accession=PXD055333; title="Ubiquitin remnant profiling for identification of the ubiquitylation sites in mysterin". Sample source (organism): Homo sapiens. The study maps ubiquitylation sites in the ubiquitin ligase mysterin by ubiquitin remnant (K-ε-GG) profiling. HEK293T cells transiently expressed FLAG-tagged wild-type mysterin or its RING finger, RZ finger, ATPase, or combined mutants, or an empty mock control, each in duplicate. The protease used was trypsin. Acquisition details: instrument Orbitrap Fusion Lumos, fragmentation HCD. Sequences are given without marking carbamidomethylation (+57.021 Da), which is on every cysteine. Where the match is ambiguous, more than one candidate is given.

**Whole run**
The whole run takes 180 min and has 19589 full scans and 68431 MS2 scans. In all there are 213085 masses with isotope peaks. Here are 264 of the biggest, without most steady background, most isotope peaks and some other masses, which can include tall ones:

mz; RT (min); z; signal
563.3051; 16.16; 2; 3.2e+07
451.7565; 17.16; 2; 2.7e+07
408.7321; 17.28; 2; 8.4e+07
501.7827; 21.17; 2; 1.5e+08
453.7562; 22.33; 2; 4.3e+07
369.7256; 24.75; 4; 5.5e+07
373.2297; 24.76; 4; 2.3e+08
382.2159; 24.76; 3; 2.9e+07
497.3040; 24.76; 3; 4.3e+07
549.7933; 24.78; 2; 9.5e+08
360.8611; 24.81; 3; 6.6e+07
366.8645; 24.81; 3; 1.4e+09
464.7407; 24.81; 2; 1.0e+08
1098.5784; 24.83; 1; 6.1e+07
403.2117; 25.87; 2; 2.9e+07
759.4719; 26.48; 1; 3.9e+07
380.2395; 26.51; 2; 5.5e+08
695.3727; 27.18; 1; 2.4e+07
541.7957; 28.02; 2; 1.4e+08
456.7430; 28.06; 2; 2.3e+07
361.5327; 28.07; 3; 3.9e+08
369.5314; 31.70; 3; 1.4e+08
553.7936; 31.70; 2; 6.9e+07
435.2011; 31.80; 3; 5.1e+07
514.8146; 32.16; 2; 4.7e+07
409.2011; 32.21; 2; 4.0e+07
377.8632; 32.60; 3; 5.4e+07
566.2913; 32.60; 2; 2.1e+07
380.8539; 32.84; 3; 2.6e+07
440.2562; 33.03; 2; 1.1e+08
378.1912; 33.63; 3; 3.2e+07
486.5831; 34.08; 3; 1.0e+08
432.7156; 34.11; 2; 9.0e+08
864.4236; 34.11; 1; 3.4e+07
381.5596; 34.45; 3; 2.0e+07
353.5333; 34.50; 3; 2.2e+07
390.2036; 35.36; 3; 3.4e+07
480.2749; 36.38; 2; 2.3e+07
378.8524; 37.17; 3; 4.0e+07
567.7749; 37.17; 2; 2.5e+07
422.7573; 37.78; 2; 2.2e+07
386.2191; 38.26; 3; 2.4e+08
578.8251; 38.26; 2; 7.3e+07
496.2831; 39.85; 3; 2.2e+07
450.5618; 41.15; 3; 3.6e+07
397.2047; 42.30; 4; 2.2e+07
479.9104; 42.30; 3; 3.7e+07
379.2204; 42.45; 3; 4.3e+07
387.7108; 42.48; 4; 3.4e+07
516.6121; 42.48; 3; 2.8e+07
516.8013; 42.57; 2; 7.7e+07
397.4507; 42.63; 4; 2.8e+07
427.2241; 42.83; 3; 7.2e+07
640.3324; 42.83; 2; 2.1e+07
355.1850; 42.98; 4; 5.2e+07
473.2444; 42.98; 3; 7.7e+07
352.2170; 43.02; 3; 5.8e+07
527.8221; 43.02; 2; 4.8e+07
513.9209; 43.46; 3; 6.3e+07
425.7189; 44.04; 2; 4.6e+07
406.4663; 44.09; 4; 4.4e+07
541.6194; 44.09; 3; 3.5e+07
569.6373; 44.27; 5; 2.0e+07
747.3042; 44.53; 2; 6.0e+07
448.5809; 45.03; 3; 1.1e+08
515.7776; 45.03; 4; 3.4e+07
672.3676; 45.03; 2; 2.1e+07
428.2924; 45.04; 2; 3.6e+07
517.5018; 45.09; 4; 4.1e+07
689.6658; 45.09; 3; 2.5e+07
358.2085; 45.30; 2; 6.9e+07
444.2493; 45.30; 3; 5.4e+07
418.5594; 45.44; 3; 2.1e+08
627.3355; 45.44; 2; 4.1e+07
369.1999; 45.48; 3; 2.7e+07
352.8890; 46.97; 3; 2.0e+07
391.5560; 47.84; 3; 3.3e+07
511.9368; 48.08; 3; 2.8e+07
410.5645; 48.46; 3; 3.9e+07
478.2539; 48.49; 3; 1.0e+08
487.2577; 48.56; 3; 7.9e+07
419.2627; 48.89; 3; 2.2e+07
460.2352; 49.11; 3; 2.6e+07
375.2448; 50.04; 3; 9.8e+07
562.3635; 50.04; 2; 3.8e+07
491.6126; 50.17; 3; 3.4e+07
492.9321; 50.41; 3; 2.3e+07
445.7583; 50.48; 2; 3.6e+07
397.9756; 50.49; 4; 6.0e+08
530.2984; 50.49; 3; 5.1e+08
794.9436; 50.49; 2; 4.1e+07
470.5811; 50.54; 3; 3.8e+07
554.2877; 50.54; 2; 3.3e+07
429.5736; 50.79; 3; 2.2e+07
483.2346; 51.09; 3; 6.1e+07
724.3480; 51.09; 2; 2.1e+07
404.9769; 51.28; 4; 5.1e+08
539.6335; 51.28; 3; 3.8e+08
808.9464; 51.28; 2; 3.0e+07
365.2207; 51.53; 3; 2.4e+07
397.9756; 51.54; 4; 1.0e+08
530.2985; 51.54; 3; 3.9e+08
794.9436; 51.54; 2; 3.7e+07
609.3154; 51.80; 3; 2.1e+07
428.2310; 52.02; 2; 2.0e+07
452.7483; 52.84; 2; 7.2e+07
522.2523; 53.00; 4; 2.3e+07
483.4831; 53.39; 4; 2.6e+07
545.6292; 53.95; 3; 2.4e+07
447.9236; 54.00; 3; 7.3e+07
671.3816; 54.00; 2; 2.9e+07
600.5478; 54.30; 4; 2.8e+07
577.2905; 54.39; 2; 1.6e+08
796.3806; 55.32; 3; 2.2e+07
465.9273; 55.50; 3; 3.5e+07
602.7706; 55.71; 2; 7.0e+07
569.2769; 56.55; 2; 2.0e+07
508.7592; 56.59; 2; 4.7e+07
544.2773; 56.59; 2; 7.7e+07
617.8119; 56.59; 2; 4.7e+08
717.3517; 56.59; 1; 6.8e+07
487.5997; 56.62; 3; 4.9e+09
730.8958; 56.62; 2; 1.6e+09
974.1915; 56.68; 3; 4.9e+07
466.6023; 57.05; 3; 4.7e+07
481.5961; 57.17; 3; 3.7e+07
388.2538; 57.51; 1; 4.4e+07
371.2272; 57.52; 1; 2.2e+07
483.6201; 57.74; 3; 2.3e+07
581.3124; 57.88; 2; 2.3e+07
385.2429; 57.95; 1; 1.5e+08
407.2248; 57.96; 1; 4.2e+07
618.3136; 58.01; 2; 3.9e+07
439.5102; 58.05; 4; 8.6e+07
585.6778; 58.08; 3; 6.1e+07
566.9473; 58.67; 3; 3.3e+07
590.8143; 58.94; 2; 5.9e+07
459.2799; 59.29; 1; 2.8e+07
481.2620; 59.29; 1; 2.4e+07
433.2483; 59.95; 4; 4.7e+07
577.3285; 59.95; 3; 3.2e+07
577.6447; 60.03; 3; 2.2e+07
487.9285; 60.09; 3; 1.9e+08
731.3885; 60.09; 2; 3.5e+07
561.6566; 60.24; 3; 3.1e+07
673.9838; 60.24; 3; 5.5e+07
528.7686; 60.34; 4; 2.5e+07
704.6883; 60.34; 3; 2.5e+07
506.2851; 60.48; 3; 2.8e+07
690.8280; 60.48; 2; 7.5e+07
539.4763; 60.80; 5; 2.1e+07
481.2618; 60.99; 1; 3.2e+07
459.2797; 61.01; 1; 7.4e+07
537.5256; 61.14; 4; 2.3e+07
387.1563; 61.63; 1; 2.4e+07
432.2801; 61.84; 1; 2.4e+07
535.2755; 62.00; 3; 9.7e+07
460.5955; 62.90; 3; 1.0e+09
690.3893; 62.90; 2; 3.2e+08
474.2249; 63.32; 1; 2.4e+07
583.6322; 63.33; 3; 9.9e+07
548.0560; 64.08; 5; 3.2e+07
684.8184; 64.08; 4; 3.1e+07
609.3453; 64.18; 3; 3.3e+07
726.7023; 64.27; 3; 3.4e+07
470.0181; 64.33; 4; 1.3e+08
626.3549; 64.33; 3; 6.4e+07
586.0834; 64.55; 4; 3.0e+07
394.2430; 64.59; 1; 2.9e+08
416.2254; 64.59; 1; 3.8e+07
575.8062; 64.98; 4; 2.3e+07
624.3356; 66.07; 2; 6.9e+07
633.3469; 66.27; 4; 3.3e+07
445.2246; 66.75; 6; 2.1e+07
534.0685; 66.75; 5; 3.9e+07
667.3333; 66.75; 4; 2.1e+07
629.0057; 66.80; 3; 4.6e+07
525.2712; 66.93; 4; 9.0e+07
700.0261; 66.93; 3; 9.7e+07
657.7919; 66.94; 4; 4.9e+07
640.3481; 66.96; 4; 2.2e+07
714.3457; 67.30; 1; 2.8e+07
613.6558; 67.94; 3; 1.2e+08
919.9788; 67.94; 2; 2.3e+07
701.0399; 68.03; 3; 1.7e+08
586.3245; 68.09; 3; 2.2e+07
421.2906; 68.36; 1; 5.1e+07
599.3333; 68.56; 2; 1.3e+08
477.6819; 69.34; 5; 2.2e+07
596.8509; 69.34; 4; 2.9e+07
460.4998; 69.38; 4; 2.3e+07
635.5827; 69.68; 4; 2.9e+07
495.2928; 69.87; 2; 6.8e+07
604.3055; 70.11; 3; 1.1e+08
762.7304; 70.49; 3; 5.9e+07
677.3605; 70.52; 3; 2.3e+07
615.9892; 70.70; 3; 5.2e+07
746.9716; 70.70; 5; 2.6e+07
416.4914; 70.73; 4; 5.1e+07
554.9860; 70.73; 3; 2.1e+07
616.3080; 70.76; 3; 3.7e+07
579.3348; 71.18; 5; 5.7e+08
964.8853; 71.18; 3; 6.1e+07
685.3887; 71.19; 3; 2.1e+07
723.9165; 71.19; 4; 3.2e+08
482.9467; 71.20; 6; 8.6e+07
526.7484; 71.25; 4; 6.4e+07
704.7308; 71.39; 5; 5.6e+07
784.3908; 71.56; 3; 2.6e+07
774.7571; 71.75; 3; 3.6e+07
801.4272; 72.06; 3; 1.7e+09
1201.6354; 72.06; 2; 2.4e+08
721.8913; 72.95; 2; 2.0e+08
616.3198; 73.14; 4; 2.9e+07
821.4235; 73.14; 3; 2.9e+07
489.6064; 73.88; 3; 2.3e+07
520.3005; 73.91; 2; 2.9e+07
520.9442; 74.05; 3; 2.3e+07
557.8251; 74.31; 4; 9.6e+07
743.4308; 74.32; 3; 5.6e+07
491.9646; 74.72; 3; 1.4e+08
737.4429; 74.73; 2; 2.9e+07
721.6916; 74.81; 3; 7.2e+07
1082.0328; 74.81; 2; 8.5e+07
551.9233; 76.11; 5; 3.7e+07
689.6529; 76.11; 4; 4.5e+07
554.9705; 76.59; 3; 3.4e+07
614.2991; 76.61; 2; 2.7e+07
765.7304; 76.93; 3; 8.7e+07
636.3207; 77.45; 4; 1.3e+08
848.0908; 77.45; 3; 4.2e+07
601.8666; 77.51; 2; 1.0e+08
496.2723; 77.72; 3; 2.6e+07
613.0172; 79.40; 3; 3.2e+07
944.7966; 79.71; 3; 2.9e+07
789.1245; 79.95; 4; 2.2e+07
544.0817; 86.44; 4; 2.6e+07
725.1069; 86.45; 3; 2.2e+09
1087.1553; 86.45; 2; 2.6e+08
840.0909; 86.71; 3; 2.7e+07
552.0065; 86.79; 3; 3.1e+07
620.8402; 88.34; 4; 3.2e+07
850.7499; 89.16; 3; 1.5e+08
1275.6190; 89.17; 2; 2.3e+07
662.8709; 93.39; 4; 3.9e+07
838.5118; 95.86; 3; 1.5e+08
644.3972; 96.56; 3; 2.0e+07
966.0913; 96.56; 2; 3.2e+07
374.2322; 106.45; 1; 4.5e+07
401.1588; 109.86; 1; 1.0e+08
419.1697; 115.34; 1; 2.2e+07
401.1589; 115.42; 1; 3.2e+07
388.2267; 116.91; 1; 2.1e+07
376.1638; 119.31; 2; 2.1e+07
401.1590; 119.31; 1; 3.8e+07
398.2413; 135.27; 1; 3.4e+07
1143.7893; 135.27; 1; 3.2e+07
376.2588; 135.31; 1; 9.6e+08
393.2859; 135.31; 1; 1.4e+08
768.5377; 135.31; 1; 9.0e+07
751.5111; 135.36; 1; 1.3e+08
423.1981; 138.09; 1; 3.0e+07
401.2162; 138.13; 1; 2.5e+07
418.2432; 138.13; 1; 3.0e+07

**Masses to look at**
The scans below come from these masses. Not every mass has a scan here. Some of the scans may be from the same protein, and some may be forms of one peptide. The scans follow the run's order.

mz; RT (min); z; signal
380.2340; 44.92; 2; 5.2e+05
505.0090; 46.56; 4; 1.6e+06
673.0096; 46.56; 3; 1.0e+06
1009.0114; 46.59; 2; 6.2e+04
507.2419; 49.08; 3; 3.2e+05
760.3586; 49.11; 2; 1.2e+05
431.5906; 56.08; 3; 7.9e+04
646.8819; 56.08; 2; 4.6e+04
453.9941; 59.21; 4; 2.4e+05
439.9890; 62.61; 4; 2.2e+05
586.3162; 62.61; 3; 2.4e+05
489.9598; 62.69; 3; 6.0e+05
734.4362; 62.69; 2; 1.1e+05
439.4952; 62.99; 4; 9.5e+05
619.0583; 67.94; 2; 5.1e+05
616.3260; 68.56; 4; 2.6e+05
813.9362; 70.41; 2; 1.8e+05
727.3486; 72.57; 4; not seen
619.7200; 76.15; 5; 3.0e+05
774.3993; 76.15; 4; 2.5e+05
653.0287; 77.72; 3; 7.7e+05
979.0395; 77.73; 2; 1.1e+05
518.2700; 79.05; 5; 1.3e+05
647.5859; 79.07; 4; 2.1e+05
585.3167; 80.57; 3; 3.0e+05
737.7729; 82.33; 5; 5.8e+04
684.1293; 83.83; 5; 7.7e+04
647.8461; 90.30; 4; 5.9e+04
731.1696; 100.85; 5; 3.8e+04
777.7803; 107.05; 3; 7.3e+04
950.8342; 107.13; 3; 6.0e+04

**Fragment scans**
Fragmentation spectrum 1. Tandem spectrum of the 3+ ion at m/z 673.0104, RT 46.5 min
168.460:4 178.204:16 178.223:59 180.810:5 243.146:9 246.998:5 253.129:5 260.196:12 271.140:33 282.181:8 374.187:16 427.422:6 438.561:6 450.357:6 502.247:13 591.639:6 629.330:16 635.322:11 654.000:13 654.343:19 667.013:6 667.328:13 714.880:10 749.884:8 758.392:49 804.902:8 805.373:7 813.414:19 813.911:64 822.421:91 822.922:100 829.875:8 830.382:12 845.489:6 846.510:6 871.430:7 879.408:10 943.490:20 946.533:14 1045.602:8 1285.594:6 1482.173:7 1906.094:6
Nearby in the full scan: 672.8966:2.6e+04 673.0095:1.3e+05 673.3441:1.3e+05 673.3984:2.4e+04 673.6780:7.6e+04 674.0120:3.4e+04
Peak labels: y2 = 260.196, b2 = 374.187, b3 = 502.247, y15 3+ = 629.330, precursor-H2O 3+ = 667.013, precursor-NH3 3+ = 667.328, y12 2+ = 714.880, y13-NH3 2+ = 749.884, y13 2+ = 758.392, y14-H2O 2+ = 813.414, y14-NH3 2+ = 813.911, y14 2+ = 822.421, y14 2+ 13C = 822.922, b13 2+ = 829.875, b13 2+ 13C = 830.382, b14 2+ = 879.408, y15 2+ = 943.490
Hits: {"MK[+114.0429]QSNNEANLREEVLK": "90%"}
From: Programmed cell death 6-interacting protein (PDCD6IP, Q8WUM4)

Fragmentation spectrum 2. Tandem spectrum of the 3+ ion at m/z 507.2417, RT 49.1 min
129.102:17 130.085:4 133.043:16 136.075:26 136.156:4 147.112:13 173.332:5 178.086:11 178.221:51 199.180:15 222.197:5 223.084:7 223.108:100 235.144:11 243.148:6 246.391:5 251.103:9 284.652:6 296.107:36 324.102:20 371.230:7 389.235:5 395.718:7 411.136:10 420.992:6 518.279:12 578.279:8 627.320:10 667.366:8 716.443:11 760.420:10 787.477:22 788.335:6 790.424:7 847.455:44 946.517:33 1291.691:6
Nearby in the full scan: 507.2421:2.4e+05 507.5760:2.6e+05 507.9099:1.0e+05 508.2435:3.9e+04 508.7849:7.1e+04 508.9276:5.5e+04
Peak labels: y1-H2O = 129.102, y1-NH3 = 130.085, imm C(cam) = 133.043, imm Y = 136.075, y1 = 147.112, a2 = 223.108, b2 = 251.103, YC-CO internal = 296.107, YC internal = 324.102, y3-H2O = 371.230, y3 = 389.235, b3 = 411.136, y4 = 518.279, y5 = 760.420, y6 = 847.455, y7 = 946.517
Hits: {"SYCYVSK[+114.0429]EELK": "99%"}
From: Isopentenyl-diphosphate Delta-isomerase 1 (IDI1, Q13907)

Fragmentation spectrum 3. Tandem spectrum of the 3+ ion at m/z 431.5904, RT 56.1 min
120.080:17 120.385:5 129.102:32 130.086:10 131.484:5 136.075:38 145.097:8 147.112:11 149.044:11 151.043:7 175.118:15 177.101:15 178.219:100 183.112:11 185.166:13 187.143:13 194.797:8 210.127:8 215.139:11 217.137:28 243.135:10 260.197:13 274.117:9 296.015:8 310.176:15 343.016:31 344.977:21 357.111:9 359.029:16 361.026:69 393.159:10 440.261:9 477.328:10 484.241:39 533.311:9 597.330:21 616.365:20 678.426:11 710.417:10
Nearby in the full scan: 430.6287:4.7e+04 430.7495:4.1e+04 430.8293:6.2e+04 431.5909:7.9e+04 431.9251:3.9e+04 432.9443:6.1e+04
Peak labels: y1-H2O = 129.102, y1-NH3 = 130.086, imm Y = 136.075, y1 = 147.112, b2-H2O = 210.127, y2 = 310.176, b7-NH3 2+ = 440.261, y4 = 484.241, y8 2+ = 533.311, y5 = 597.330, b5-H2O = 678.426, y6 = 710.417
Hits: {"QVLK[+114.0429]IISSYK": "90%"}
From: YTH domain-containing family protein 1 (YTHDF1, Q9BYJ9)

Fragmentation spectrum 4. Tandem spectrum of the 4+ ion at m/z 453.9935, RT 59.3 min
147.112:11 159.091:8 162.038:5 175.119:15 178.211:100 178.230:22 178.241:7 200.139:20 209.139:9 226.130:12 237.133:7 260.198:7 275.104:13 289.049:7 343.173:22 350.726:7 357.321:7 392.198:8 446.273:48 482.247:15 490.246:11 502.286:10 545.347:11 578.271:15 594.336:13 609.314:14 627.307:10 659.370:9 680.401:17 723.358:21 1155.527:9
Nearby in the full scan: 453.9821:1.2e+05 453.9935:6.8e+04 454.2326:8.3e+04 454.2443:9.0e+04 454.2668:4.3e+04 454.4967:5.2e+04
Peak labels: y1 = 175.119, b5 2+ = 343.173, y4 = 446.273, y5 = 545.347, b9 2+ = 578.271, b9 = 1155.527
Hits: {"FGK[+114.0429]THPVCNLVASLR": "90%"}
From: Ubiquitin conjugation factor E4 B (UBE4B, O95155)

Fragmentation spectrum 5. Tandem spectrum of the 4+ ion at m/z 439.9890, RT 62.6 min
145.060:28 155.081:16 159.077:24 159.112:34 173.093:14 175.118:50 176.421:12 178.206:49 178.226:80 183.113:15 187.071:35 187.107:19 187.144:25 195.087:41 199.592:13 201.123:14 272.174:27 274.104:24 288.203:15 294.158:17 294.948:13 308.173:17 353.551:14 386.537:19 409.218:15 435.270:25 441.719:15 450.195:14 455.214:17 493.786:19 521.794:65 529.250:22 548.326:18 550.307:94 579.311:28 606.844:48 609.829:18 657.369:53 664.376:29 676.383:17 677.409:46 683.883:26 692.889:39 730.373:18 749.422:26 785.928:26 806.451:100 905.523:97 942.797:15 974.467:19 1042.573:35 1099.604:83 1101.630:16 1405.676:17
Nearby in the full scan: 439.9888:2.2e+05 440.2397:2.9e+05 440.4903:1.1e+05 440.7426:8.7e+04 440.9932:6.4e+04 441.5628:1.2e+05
Peak labels: SG internal = 145.060, AT-H2O internal = 155.081, GE-CO internal = 159.077, a2 = 159.112, AT internal = 173.093, y1 = 175.118, GE internal = 187.071, b2 = 187.107, GH internal = 195.087, SGE internal = 274.104, y2 = 288.203, GHV internal = 294.158, IGH internal = 308.173, TIGH internal = 409.218, y3 = 435.270, y7 2+ = 521.794, y8 2+ = 550.307, y9 2+ = 606.844, y10 2+ = 657.369, y4 = 677.409, y11-H2O 2+ = 683.883, y11 2+ = 692.889, y13 2+ = 785.928, y5 = 806.451, y6 = 905.523, y7 = 1042.573, y8 = 1099.604
Hits: {"VSGEATIGHVEK[+114.0429]FLR": "99%"}
From: Polycomb group RING finger protein 6 (PCGF6, Q9BYE7)

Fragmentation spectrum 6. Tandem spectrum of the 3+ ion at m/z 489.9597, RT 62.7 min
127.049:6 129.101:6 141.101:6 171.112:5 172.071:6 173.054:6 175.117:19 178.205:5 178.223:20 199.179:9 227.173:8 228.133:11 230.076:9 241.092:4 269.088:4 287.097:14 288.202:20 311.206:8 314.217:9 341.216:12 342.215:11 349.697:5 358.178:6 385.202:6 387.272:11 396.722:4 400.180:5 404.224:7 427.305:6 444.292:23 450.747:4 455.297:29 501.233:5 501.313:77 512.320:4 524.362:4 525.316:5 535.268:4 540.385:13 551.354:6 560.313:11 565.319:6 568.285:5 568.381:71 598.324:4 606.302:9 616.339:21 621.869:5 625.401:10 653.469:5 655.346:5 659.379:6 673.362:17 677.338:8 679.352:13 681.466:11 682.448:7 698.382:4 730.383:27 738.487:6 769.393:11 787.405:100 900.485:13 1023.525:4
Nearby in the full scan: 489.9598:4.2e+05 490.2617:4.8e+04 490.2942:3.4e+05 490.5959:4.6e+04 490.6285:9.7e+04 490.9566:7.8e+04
Peak labels: IG internal = 171.112, GGG internal = 172.071, GD internal = 173.054, y1 = 175.117, LI-CO internal = 199.179, LI internal = 227.173, IGG internal = 228.133, GGD internal = 230.076, GGGD internal = 287.097, y2 = 288.202, a2 = 314.217, IIGG internal = 341.216, b2 = 342.215, y9-H2O 2+ = 385.202, y3 = 387.272, a3 = 427.305, y4 = 444.292, y10 2+ = 450.747, b3 = 455.297, y5 = 501.313, a4 = 540.385, b4-NH3 = 551.354, b4 = 568.381, y6-H2O = 598.324, y6 = 616.339, a5 = 653.469, y7-H2O = 655.346, y7 = 673.362, b5 = 681.466, y8 = 730.383, b6 = 738.487, y9-H2O = 769.393, y9 = 787.405, y10 = 900.485
Hits: {"K[+114.0429]VLIIGGGDGGVLR": "99%"}
From: Spermidine synthase (SRM, P19623)

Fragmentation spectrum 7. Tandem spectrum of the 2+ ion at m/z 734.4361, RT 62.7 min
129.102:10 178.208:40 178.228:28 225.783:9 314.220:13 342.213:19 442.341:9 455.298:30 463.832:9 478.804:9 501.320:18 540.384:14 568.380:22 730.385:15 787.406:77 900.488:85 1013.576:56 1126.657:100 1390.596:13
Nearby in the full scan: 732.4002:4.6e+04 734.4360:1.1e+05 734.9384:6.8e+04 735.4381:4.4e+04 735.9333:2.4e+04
Same neutral mass as scan 6, at another charge and at about the same time. Shared peaks include scan 6's b2, b3, b4, y5, y8, y9 and y10.
Peak labels: a2 = 314.220, b2 = 342.213, b3 = 455.298, y5 = 501.320, a4 = 540.384, b4 = 568.380, y8 = 730.385, y9 = 787.406, y10 = 900.488, y11 = 1013.576, y12 = 1126.657
Hits: {"K[+114.0429]VLIIGGGDGGVLR": "90%"}
From: Spermidine synthase (SRM, P19623)

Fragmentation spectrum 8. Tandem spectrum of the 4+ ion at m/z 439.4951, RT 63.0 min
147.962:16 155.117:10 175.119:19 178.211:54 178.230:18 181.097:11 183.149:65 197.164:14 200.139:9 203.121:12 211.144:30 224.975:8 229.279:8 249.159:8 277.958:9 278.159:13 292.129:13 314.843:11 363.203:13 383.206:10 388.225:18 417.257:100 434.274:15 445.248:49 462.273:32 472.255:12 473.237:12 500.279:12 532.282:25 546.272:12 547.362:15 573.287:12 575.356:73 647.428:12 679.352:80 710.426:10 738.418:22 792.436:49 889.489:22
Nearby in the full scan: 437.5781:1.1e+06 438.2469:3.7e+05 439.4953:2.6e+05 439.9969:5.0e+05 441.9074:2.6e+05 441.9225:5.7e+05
Peak labels: y1 = 175.119, PL-CO internal = 183.149, PL internal = 211.144, YQ internal = 292.129, b3 = 363.203, y2 = 417.257, a4 = 434.274, y6 2+ = 445.248, b4 = 462.273, PLFD internal = 473.237, y3 = 532.282, a5 = 547.362, b5 = 575.356, y4 = 679.352, a6 = 710.426, b6 = 738.418, y5 = 792.436, y6 = 889.489
Hits: {"KYAVLYQPLFDK[+114.0429]R": "99%"}
From: Nucleosome assembly protein 1-like 1 (NAP1L1, P55209)

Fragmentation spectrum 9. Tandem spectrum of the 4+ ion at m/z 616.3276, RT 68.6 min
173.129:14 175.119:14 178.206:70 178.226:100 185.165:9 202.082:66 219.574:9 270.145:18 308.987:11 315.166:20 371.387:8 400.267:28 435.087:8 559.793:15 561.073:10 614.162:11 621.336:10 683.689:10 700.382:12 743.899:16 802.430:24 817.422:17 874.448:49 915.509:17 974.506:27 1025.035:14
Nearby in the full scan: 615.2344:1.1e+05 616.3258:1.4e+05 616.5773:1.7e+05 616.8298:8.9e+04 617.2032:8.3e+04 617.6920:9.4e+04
Peak labels: y1 = 175.119, b2 = 202.082, b3 = 315.166, y3 = 400.267, y16 3+ = 683.689, y10 2+ = 700.382, y11 2+ = 743.899, y6 = 802.430, y12 2+ = 817.422, y13 2+ = 874.448, y7 = 915.509, y15 2+ = 974.506, y16 2+ = 1025.035
Hits: {"SNIVTSINFSK[+114.0429]NQLCEIPKR": "99%"}
From: Leucine-rich repeat-containing protein 40 (LRRC40, Q9H9A6)

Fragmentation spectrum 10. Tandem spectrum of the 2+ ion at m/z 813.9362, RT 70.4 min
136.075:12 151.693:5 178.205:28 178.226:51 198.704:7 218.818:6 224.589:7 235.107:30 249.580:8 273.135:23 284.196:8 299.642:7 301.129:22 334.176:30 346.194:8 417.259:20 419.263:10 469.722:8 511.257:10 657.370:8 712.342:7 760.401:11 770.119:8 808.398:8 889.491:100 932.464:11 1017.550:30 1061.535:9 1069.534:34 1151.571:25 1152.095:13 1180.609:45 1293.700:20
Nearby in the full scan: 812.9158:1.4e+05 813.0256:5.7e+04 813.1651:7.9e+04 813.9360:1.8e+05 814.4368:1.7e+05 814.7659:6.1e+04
Against scan 8, this peptide measures about 128.09 Da lighter. The peaks in common include that scan's y2 and y6. Shifted by that mass: scan 8's b3 to 235.107 (b2 here), b4 to 334.176 (b3 here).
Peak labels: imm Y = 136.075, b2 = 235.107, AVL internal = 284.196, b3 = 334.176, y2 = 417.259, y6 = 889.491, y7 = 1017.550, y8 = 1180.609, y9 = 1293.700
Hits: {"YAVLYQPLFDK[+114.0429]R": "99%"}
From: Nucleosome assembly protein 1-like 1 (NAP1L1, P55209)

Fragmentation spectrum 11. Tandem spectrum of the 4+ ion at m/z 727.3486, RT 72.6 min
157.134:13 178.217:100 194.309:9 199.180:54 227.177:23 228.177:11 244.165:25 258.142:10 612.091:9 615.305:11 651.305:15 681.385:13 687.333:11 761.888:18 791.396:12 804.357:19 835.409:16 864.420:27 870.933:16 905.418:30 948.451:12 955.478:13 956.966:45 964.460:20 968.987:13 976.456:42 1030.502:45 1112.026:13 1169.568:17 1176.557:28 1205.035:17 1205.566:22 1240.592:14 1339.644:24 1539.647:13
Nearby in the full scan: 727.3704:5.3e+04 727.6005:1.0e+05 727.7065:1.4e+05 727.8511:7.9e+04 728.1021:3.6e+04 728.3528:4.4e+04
Peak labels: a2 = 157.134, y2 = 244.165, y16 3+ = 687.333, y11 2+ = 761.888, y12 2+ = 835.409, y13 2+ = 870.933, y15-NH3 2+ = 948.451, y15 2+ = 956.966, b9-H2O = 976.456, y16 2+ = 1030.502, y17 2+ = 1112.026, y20 2+ = 1240.592
Hits: {"LANQAADYFGDAFK[+114.0429]QCQYKDTLPK": "65%", "LANQAADYFGDAFKQCQYK[+114.0429]DTLPK": "25%"}
Too few site-determining ions to place the modification firmly.
From: Programmed cell death 6-interacting protein (PDCD6IP, Q8WUM4)

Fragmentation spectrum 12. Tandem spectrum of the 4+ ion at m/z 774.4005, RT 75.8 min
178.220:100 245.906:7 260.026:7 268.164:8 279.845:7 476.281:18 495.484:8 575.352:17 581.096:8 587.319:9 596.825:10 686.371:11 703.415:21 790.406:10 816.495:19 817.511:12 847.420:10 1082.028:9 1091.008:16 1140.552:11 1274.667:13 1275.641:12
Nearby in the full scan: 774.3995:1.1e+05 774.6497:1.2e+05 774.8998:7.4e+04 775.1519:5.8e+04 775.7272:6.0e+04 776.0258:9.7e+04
Peak labels: y3 = 476.281, y4 = 575.352, b11-H2O 2+ = 587.319, y5-NH3 = 686.371, y5 = 703.415, y6 = 816.495, y10 = 1274.667
Hits: {"EVVKHPSVESVVQCEIDEDVIQVSK[+114.0429]K": "55%"}
From: Spermidine synthase (SRM, P19623), if the peptide is right

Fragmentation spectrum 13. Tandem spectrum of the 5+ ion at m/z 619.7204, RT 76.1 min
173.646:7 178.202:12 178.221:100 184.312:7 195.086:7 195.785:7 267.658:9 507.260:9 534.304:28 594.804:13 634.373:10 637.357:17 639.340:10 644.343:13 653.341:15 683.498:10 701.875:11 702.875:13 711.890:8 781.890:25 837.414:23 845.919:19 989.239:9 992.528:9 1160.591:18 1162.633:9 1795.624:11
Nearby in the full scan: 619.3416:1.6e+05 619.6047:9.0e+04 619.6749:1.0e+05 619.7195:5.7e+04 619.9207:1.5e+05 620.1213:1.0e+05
Peak labels: b10-H2O 2+ = 594.804, y11 2+ = 637.357, b11-H2O 2+ = 644.343, b11 2+ = 653.341, y12 2+ = 701.875, b12 2+ = 702.875, y13 2+ = 781.890, y14-NH3 2+ = 837.414, y14 2+ = 845.919
Hits: {"EVVK[+114.0429]HPSVESVVQCEIDEDVIQVSKK": "60%"}
From: Spermidine synthase (SRM, P19623), if the peptide is right

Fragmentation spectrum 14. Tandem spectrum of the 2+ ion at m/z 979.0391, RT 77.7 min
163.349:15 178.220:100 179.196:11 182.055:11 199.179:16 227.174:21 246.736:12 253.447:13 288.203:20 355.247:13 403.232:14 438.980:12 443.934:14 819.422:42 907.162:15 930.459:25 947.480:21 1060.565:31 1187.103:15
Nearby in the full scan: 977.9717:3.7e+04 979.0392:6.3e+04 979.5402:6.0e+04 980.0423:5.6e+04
Peak labels: a2 = 199.179, b2 = 227.174, y2 = 288.203, y3 = 403.232, y7 = 819.422, y8-NH3 = 930.459, y8 = 947.480, y9 = 1060.565
Hits: {"LIISNNK[+114.0429]LQSLTDDLR": "90%"}
From: Leucine-rich repeat-containing protein 40 (LRRC40, Q9H9A6)

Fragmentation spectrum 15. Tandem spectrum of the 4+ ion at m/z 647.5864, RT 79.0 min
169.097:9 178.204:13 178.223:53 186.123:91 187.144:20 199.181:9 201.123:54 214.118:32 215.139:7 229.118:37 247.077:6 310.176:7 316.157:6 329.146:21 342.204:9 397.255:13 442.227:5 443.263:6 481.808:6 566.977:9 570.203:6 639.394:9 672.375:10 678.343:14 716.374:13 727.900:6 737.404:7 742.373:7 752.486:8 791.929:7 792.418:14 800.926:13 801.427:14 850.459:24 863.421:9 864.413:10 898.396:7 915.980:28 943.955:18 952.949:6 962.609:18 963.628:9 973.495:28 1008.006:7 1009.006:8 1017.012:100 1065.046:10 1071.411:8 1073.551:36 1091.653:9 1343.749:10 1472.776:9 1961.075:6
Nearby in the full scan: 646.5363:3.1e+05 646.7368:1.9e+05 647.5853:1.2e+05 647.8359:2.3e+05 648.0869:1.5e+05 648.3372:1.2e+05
Peak labels: a2 = 186.123, LS internal = 201.123, b2 = 214.118, DL internal = 229.118, DM internal = 247.077, b3 = 329.146, DLL internal = 342.204, y3 = 397.255, b4 = 442.227, y7 2+ = 481.808, y4 = 639.394, y10 2+ = 672.375, y16 3+ = 678.343, y11-H2O 2+ = 727.900, y5 = 752.486, y12-H2O 2+ = 791.929, y12-NH3 2+ = 792.418, y12 2+ = 800.926, y12 2+ 13C = 801.427, y13 2+ = 850.459, y14 2+ = 915.980, y7 = 962.609, y15 2+ = 973.495, y16-H2O 2+ = 1008.006, y16 2+ = 1017.012, y17-NH3 2+ = 1065.046, y17 2+ = 1073.551, y8 = 1091.653, y10 = 1343.749, y11 = 1472.776
Hits: {"NVDLLSDMVQEHDEPILK[+114.0429]HLK": "99%"}
From: Nucleosome assembly protein 1-like 1 (NAP1L1, P55209)

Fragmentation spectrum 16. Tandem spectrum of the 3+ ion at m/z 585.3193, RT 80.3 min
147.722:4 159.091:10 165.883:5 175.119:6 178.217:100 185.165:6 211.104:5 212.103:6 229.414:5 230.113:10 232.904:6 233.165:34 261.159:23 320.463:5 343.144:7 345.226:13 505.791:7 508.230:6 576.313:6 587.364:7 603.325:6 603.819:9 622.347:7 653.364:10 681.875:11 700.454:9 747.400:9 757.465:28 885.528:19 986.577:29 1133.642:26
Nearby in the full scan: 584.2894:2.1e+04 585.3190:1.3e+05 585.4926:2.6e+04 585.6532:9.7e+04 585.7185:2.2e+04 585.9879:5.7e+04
Peak labels: y1 = 175.119, TQ-H2O internal = 212.103, TQ internal = 230.113, a2 = 233.165, b2 = 261.159, y3 = 345.226, y4 = 587.364, y10-H2O 2+ = 622.347, y11 2+ = 681.875, y5 = 700.454, y12 2+ = 747.400, y6 = 757.465, y7 = 885.528, y8 = 986.577, y9 = 1133.642
Hits: {"LFMTQFTQGLK[+114.0429]GLR": "99%"}
From: Protein PRR14L (PRR14L, Q5THK1)

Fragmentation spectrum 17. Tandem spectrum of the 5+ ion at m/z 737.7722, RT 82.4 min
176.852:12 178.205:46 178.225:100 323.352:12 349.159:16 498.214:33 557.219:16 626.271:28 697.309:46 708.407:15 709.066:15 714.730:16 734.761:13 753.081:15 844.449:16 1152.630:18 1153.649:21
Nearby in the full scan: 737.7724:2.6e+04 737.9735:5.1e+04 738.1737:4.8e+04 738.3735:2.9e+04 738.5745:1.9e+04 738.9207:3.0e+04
Peak labels: y5 2+ = 349.159, y3 = 498.214, PSGGEE internal = 557.219, y4 = 626.271, y5 = 697.309, b8 = 844.449, b19 2+ = 1152.630
Hits: {"KTSEVDLAK[+114.0429]PLVKFIQQTYPSGGEEQAQYCR": "35%", "KTSEVDLAKPLVK[+114.0429]FIQQTYPSGGEEQAQYCR": "20%"}
Too few site-determining ions to place the modification firmly.
From: Programmed cell death 6-interacting protein (PDCD6IP, Q8WUM4), if the peptide is right

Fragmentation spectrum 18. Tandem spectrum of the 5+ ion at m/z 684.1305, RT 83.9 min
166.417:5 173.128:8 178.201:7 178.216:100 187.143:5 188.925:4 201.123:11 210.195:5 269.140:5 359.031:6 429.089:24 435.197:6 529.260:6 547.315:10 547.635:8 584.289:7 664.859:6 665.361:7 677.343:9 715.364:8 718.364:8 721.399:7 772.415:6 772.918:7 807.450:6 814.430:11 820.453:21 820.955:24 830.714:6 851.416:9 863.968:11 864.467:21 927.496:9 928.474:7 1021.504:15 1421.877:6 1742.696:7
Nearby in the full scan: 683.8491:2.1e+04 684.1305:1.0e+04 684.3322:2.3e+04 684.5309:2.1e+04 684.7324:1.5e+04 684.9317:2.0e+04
Peak labels: y3 = 435.197, y4 = 677.343, b7 = 715.364, y5-H2O = 772.415, b8 = 814.430, y18 3+ = 830.714, y13 2+ = 928.474, y15 2+ = 1021.504
Hits: {"TALKEDGVLCCQGECQWLHLDLIK[+114.0429]EMR": "90%"}
From: Spermidine synthase (SRM, P19623)

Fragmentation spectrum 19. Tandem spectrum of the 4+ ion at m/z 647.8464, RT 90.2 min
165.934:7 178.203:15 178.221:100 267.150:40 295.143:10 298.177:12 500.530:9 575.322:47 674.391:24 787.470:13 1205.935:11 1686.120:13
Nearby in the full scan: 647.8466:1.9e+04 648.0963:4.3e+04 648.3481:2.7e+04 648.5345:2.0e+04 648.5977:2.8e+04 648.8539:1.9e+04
Peak labels: a2 = 267.150, b2 = 295.143, PLS internal = 298.177, y5 = 575.322, y6 = 674.391, y7 = 787.470
Hits: {"FFEMIENHPLSTK[+114.0429]LLVPSLMK": "60%"}
From: Ubiquitin conjugation factor E4 B (UBE4B, O95155), if the peptide is right

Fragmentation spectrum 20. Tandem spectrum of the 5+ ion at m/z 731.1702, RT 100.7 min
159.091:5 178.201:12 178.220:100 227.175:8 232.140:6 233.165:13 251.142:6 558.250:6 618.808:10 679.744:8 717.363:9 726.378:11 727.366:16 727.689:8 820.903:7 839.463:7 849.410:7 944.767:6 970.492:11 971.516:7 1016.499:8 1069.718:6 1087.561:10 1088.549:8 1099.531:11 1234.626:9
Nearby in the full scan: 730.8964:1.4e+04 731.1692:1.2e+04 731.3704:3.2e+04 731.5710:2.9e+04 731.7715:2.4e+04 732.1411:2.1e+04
Peak labels: a2 = 233.165, y6 = 726.378, y14 2+ = 820.903, y7 = 839.463, y8 = 970.492
Hits: {"FLPEFPSCSLLK[+114.0429]ELHVGENQIEMLEAEHLK": "60%"}
From: Leucine-rich repeat-containing protein 40 (LRRC40, Q9H9A6), if the peptide is right

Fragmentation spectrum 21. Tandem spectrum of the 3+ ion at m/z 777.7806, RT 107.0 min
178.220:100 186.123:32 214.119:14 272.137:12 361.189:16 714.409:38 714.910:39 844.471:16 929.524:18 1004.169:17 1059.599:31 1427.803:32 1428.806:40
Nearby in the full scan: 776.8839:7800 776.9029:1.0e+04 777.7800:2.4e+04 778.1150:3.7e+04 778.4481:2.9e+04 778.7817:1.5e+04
Peak labels: a2 = 186.123, b2 = 214.119, b3 = 361.189, y13 2+ = 714.409, y13 2+ 13C = 714.910, y15 2+ = 844.471, y17 2+ = 929.524, y19 2+ = 1059.599, y13 = 1427.803, y13 13C = 1428.806
Hits: {"NVFLLGFIPAKADSVVVLLCR": "90%"}
From: Regulator of nonsense transcripts 1 (UPF1, Q92900)

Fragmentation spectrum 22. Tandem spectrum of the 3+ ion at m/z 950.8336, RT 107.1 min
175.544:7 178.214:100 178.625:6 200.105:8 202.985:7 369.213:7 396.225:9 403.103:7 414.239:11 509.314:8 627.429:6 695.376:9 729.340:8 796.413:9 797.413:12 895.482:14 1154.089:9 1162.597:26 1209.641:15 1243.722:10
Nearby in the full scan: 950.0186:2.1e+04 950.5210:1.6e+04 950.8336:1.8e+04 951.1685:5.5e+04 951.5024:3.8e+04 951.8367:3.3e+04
Peak labels: b2 = 200.105, b4-H2O = 396.225, b4 = 414.239, b5-H2O = 509.314, y6 = 695.376, y7 = 796.413, y8 = 895.482, y20-NH3 2+ = 1154.089, y20 2+ = 1162.597, y11 = 1209.641
Hits: {"QATLIPDEVFDAVK[+114.0429]SNIVTSINFSK": "90%"}
From: Leucine-rich repeat-containing protein 40 (LRRC40, Q9H9A6)

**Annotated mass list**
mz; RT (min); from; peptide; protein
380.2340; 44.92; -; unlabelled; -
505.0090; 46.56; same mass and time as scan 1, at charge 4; MK[+114.0429]QSNNEANLREEVLK; PDCD6IP
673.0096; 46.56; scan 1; MK[+114.0429]QSNNEANLREEVLK; PDCD6IP
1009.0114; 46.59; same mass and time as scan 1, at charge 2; MK[+114.0429]QSNNEANLREEVLK; PDCD6IP
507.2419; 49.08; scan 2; SYCYVSK[+114.0429]EELK; IDI1
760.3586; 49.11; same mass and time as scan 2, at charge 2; SYCYVSK[+114.0429]EELK; IDI1
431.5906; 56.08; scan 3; QVLK[+114.0429]IISSYK; YTHDF1
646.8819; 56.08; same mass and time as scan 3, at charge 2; QVLK[+114.0429]IISSYK; YTHDF1
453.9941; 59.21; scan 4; FGK[+114.0429]THPVCNLVASLR; UBE4B
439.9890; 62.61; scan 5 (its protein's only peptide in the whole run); VSGEATIGHVEK[+114.0429]FLR; PCGF6 (rests on one peptide)
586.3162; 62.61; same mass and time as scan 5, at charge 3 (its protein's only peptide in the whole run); VSGEATIGHVEK[+114.0429]FLR; PCGF6 (rests on one peptide)
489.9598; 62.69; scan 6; K[+114.0429]VLIIGGGDGGVLR; SRM
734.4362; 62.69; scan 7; K[+114.0429]VLIIGGGDGGVLR; SRM
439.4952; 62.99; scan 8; KYAVLYQPLFDK[+114.0429]R; NAP1L1
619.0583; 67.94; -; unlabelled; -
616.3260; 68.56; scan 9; SNIVTSINFSK[+114.0429]NQLCEIPKR; LRRC40
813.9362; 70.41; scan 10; YAVLYQPLFDK[+114.0429]R; NAP1L1
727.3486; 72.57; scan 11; LANQAADYFGDAFK[+114.0429]QCQYKDTLPK (site uncertain); PDCD6IP
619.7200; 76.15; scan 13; EVVK[+114.0429]HPSVESVVQCEIDEDVIQVSKK (uncertain); SRM, if the peptide is right
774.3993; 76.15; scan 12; EVVKHPSVESVVQCEIDEDVIQVSK[+114.0429]K (uncertain); SRM, if the peptide is right
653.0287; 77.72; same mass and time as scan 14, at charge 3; LIISNNK[+114.0429]LQSLTDDLR; LRRC40
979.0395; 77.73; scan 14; LIISNNK[+114.0429]LQSLTDDLR; LRRC40
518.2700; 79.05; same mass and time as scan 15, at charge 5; NVDLLSDMVQEHDEPILK[+114.0429]HLK; NAP1L1
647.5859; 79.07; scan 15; NVDLLSDMVQEHDEPILK[+114.0429]HLK; NAP1L1
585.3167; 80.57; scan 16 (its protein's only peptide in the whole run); LFMTQFTQGLK[+114.0429]GLR; PRR14L (rests on one peptide)
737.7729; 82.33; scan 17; KTSEVDLAK[+114.0429]PLVKFIQQTYPSGGEEQAQYCR (only a guess); PDCD6IP, if the peptide is right
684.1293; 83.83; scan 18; TALKEDGVLCCQGECQWLHLDLIK[+114.0429]EMR; SRM
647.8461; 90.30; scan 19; FFEMIENHPLSTK[+114.0429]LLVPSLMK (uncertain); UBE4B, if the peptide is right
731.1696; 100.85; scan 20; FLPEFPSCSLLK[+114.0429]ELHVGENQIEMLEAEHLK (uncertain); LRRC40, if the peptide is right
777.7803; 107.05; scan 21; NVFLLGFIPAKADSVVVLLCR; UPF1
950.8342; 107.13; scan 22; QATLIPDEVFDAVK[+114.0429]SNIVTSINFSK; LRRC40

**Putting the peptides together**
- Scans 1 and 11: 2 peptides of Programmed cell death 6-interacting protein (PDCD6IP, Q8WUM4). These scans cover residues 216-239 and 639-654 of its 868 residues. Scan 17 may belong here too.
- Scans 6, 7 and 18: 2 peptides of Spermidine synthase (SRM, P19623). These scans cover residues 96-109 and 195-221 of its 302 residues. Scans 12 and 13 may belong here too.
- Scans 8, 10 and 15: 3 peptides of Nucleosome assembly protein 1-like 1 (NAP1L1, P55209). These scans cover residues 105-117 and 177-197 of its 391 residues.
- Scans 9, 14 and 22: 3 peptides of Leucine-rich repeat-containing protein 40 (LRRC40, Q9H9A6). These scans cover residues 87-102 and 410-443 of its 602 residues. Scan 20 may belong here too.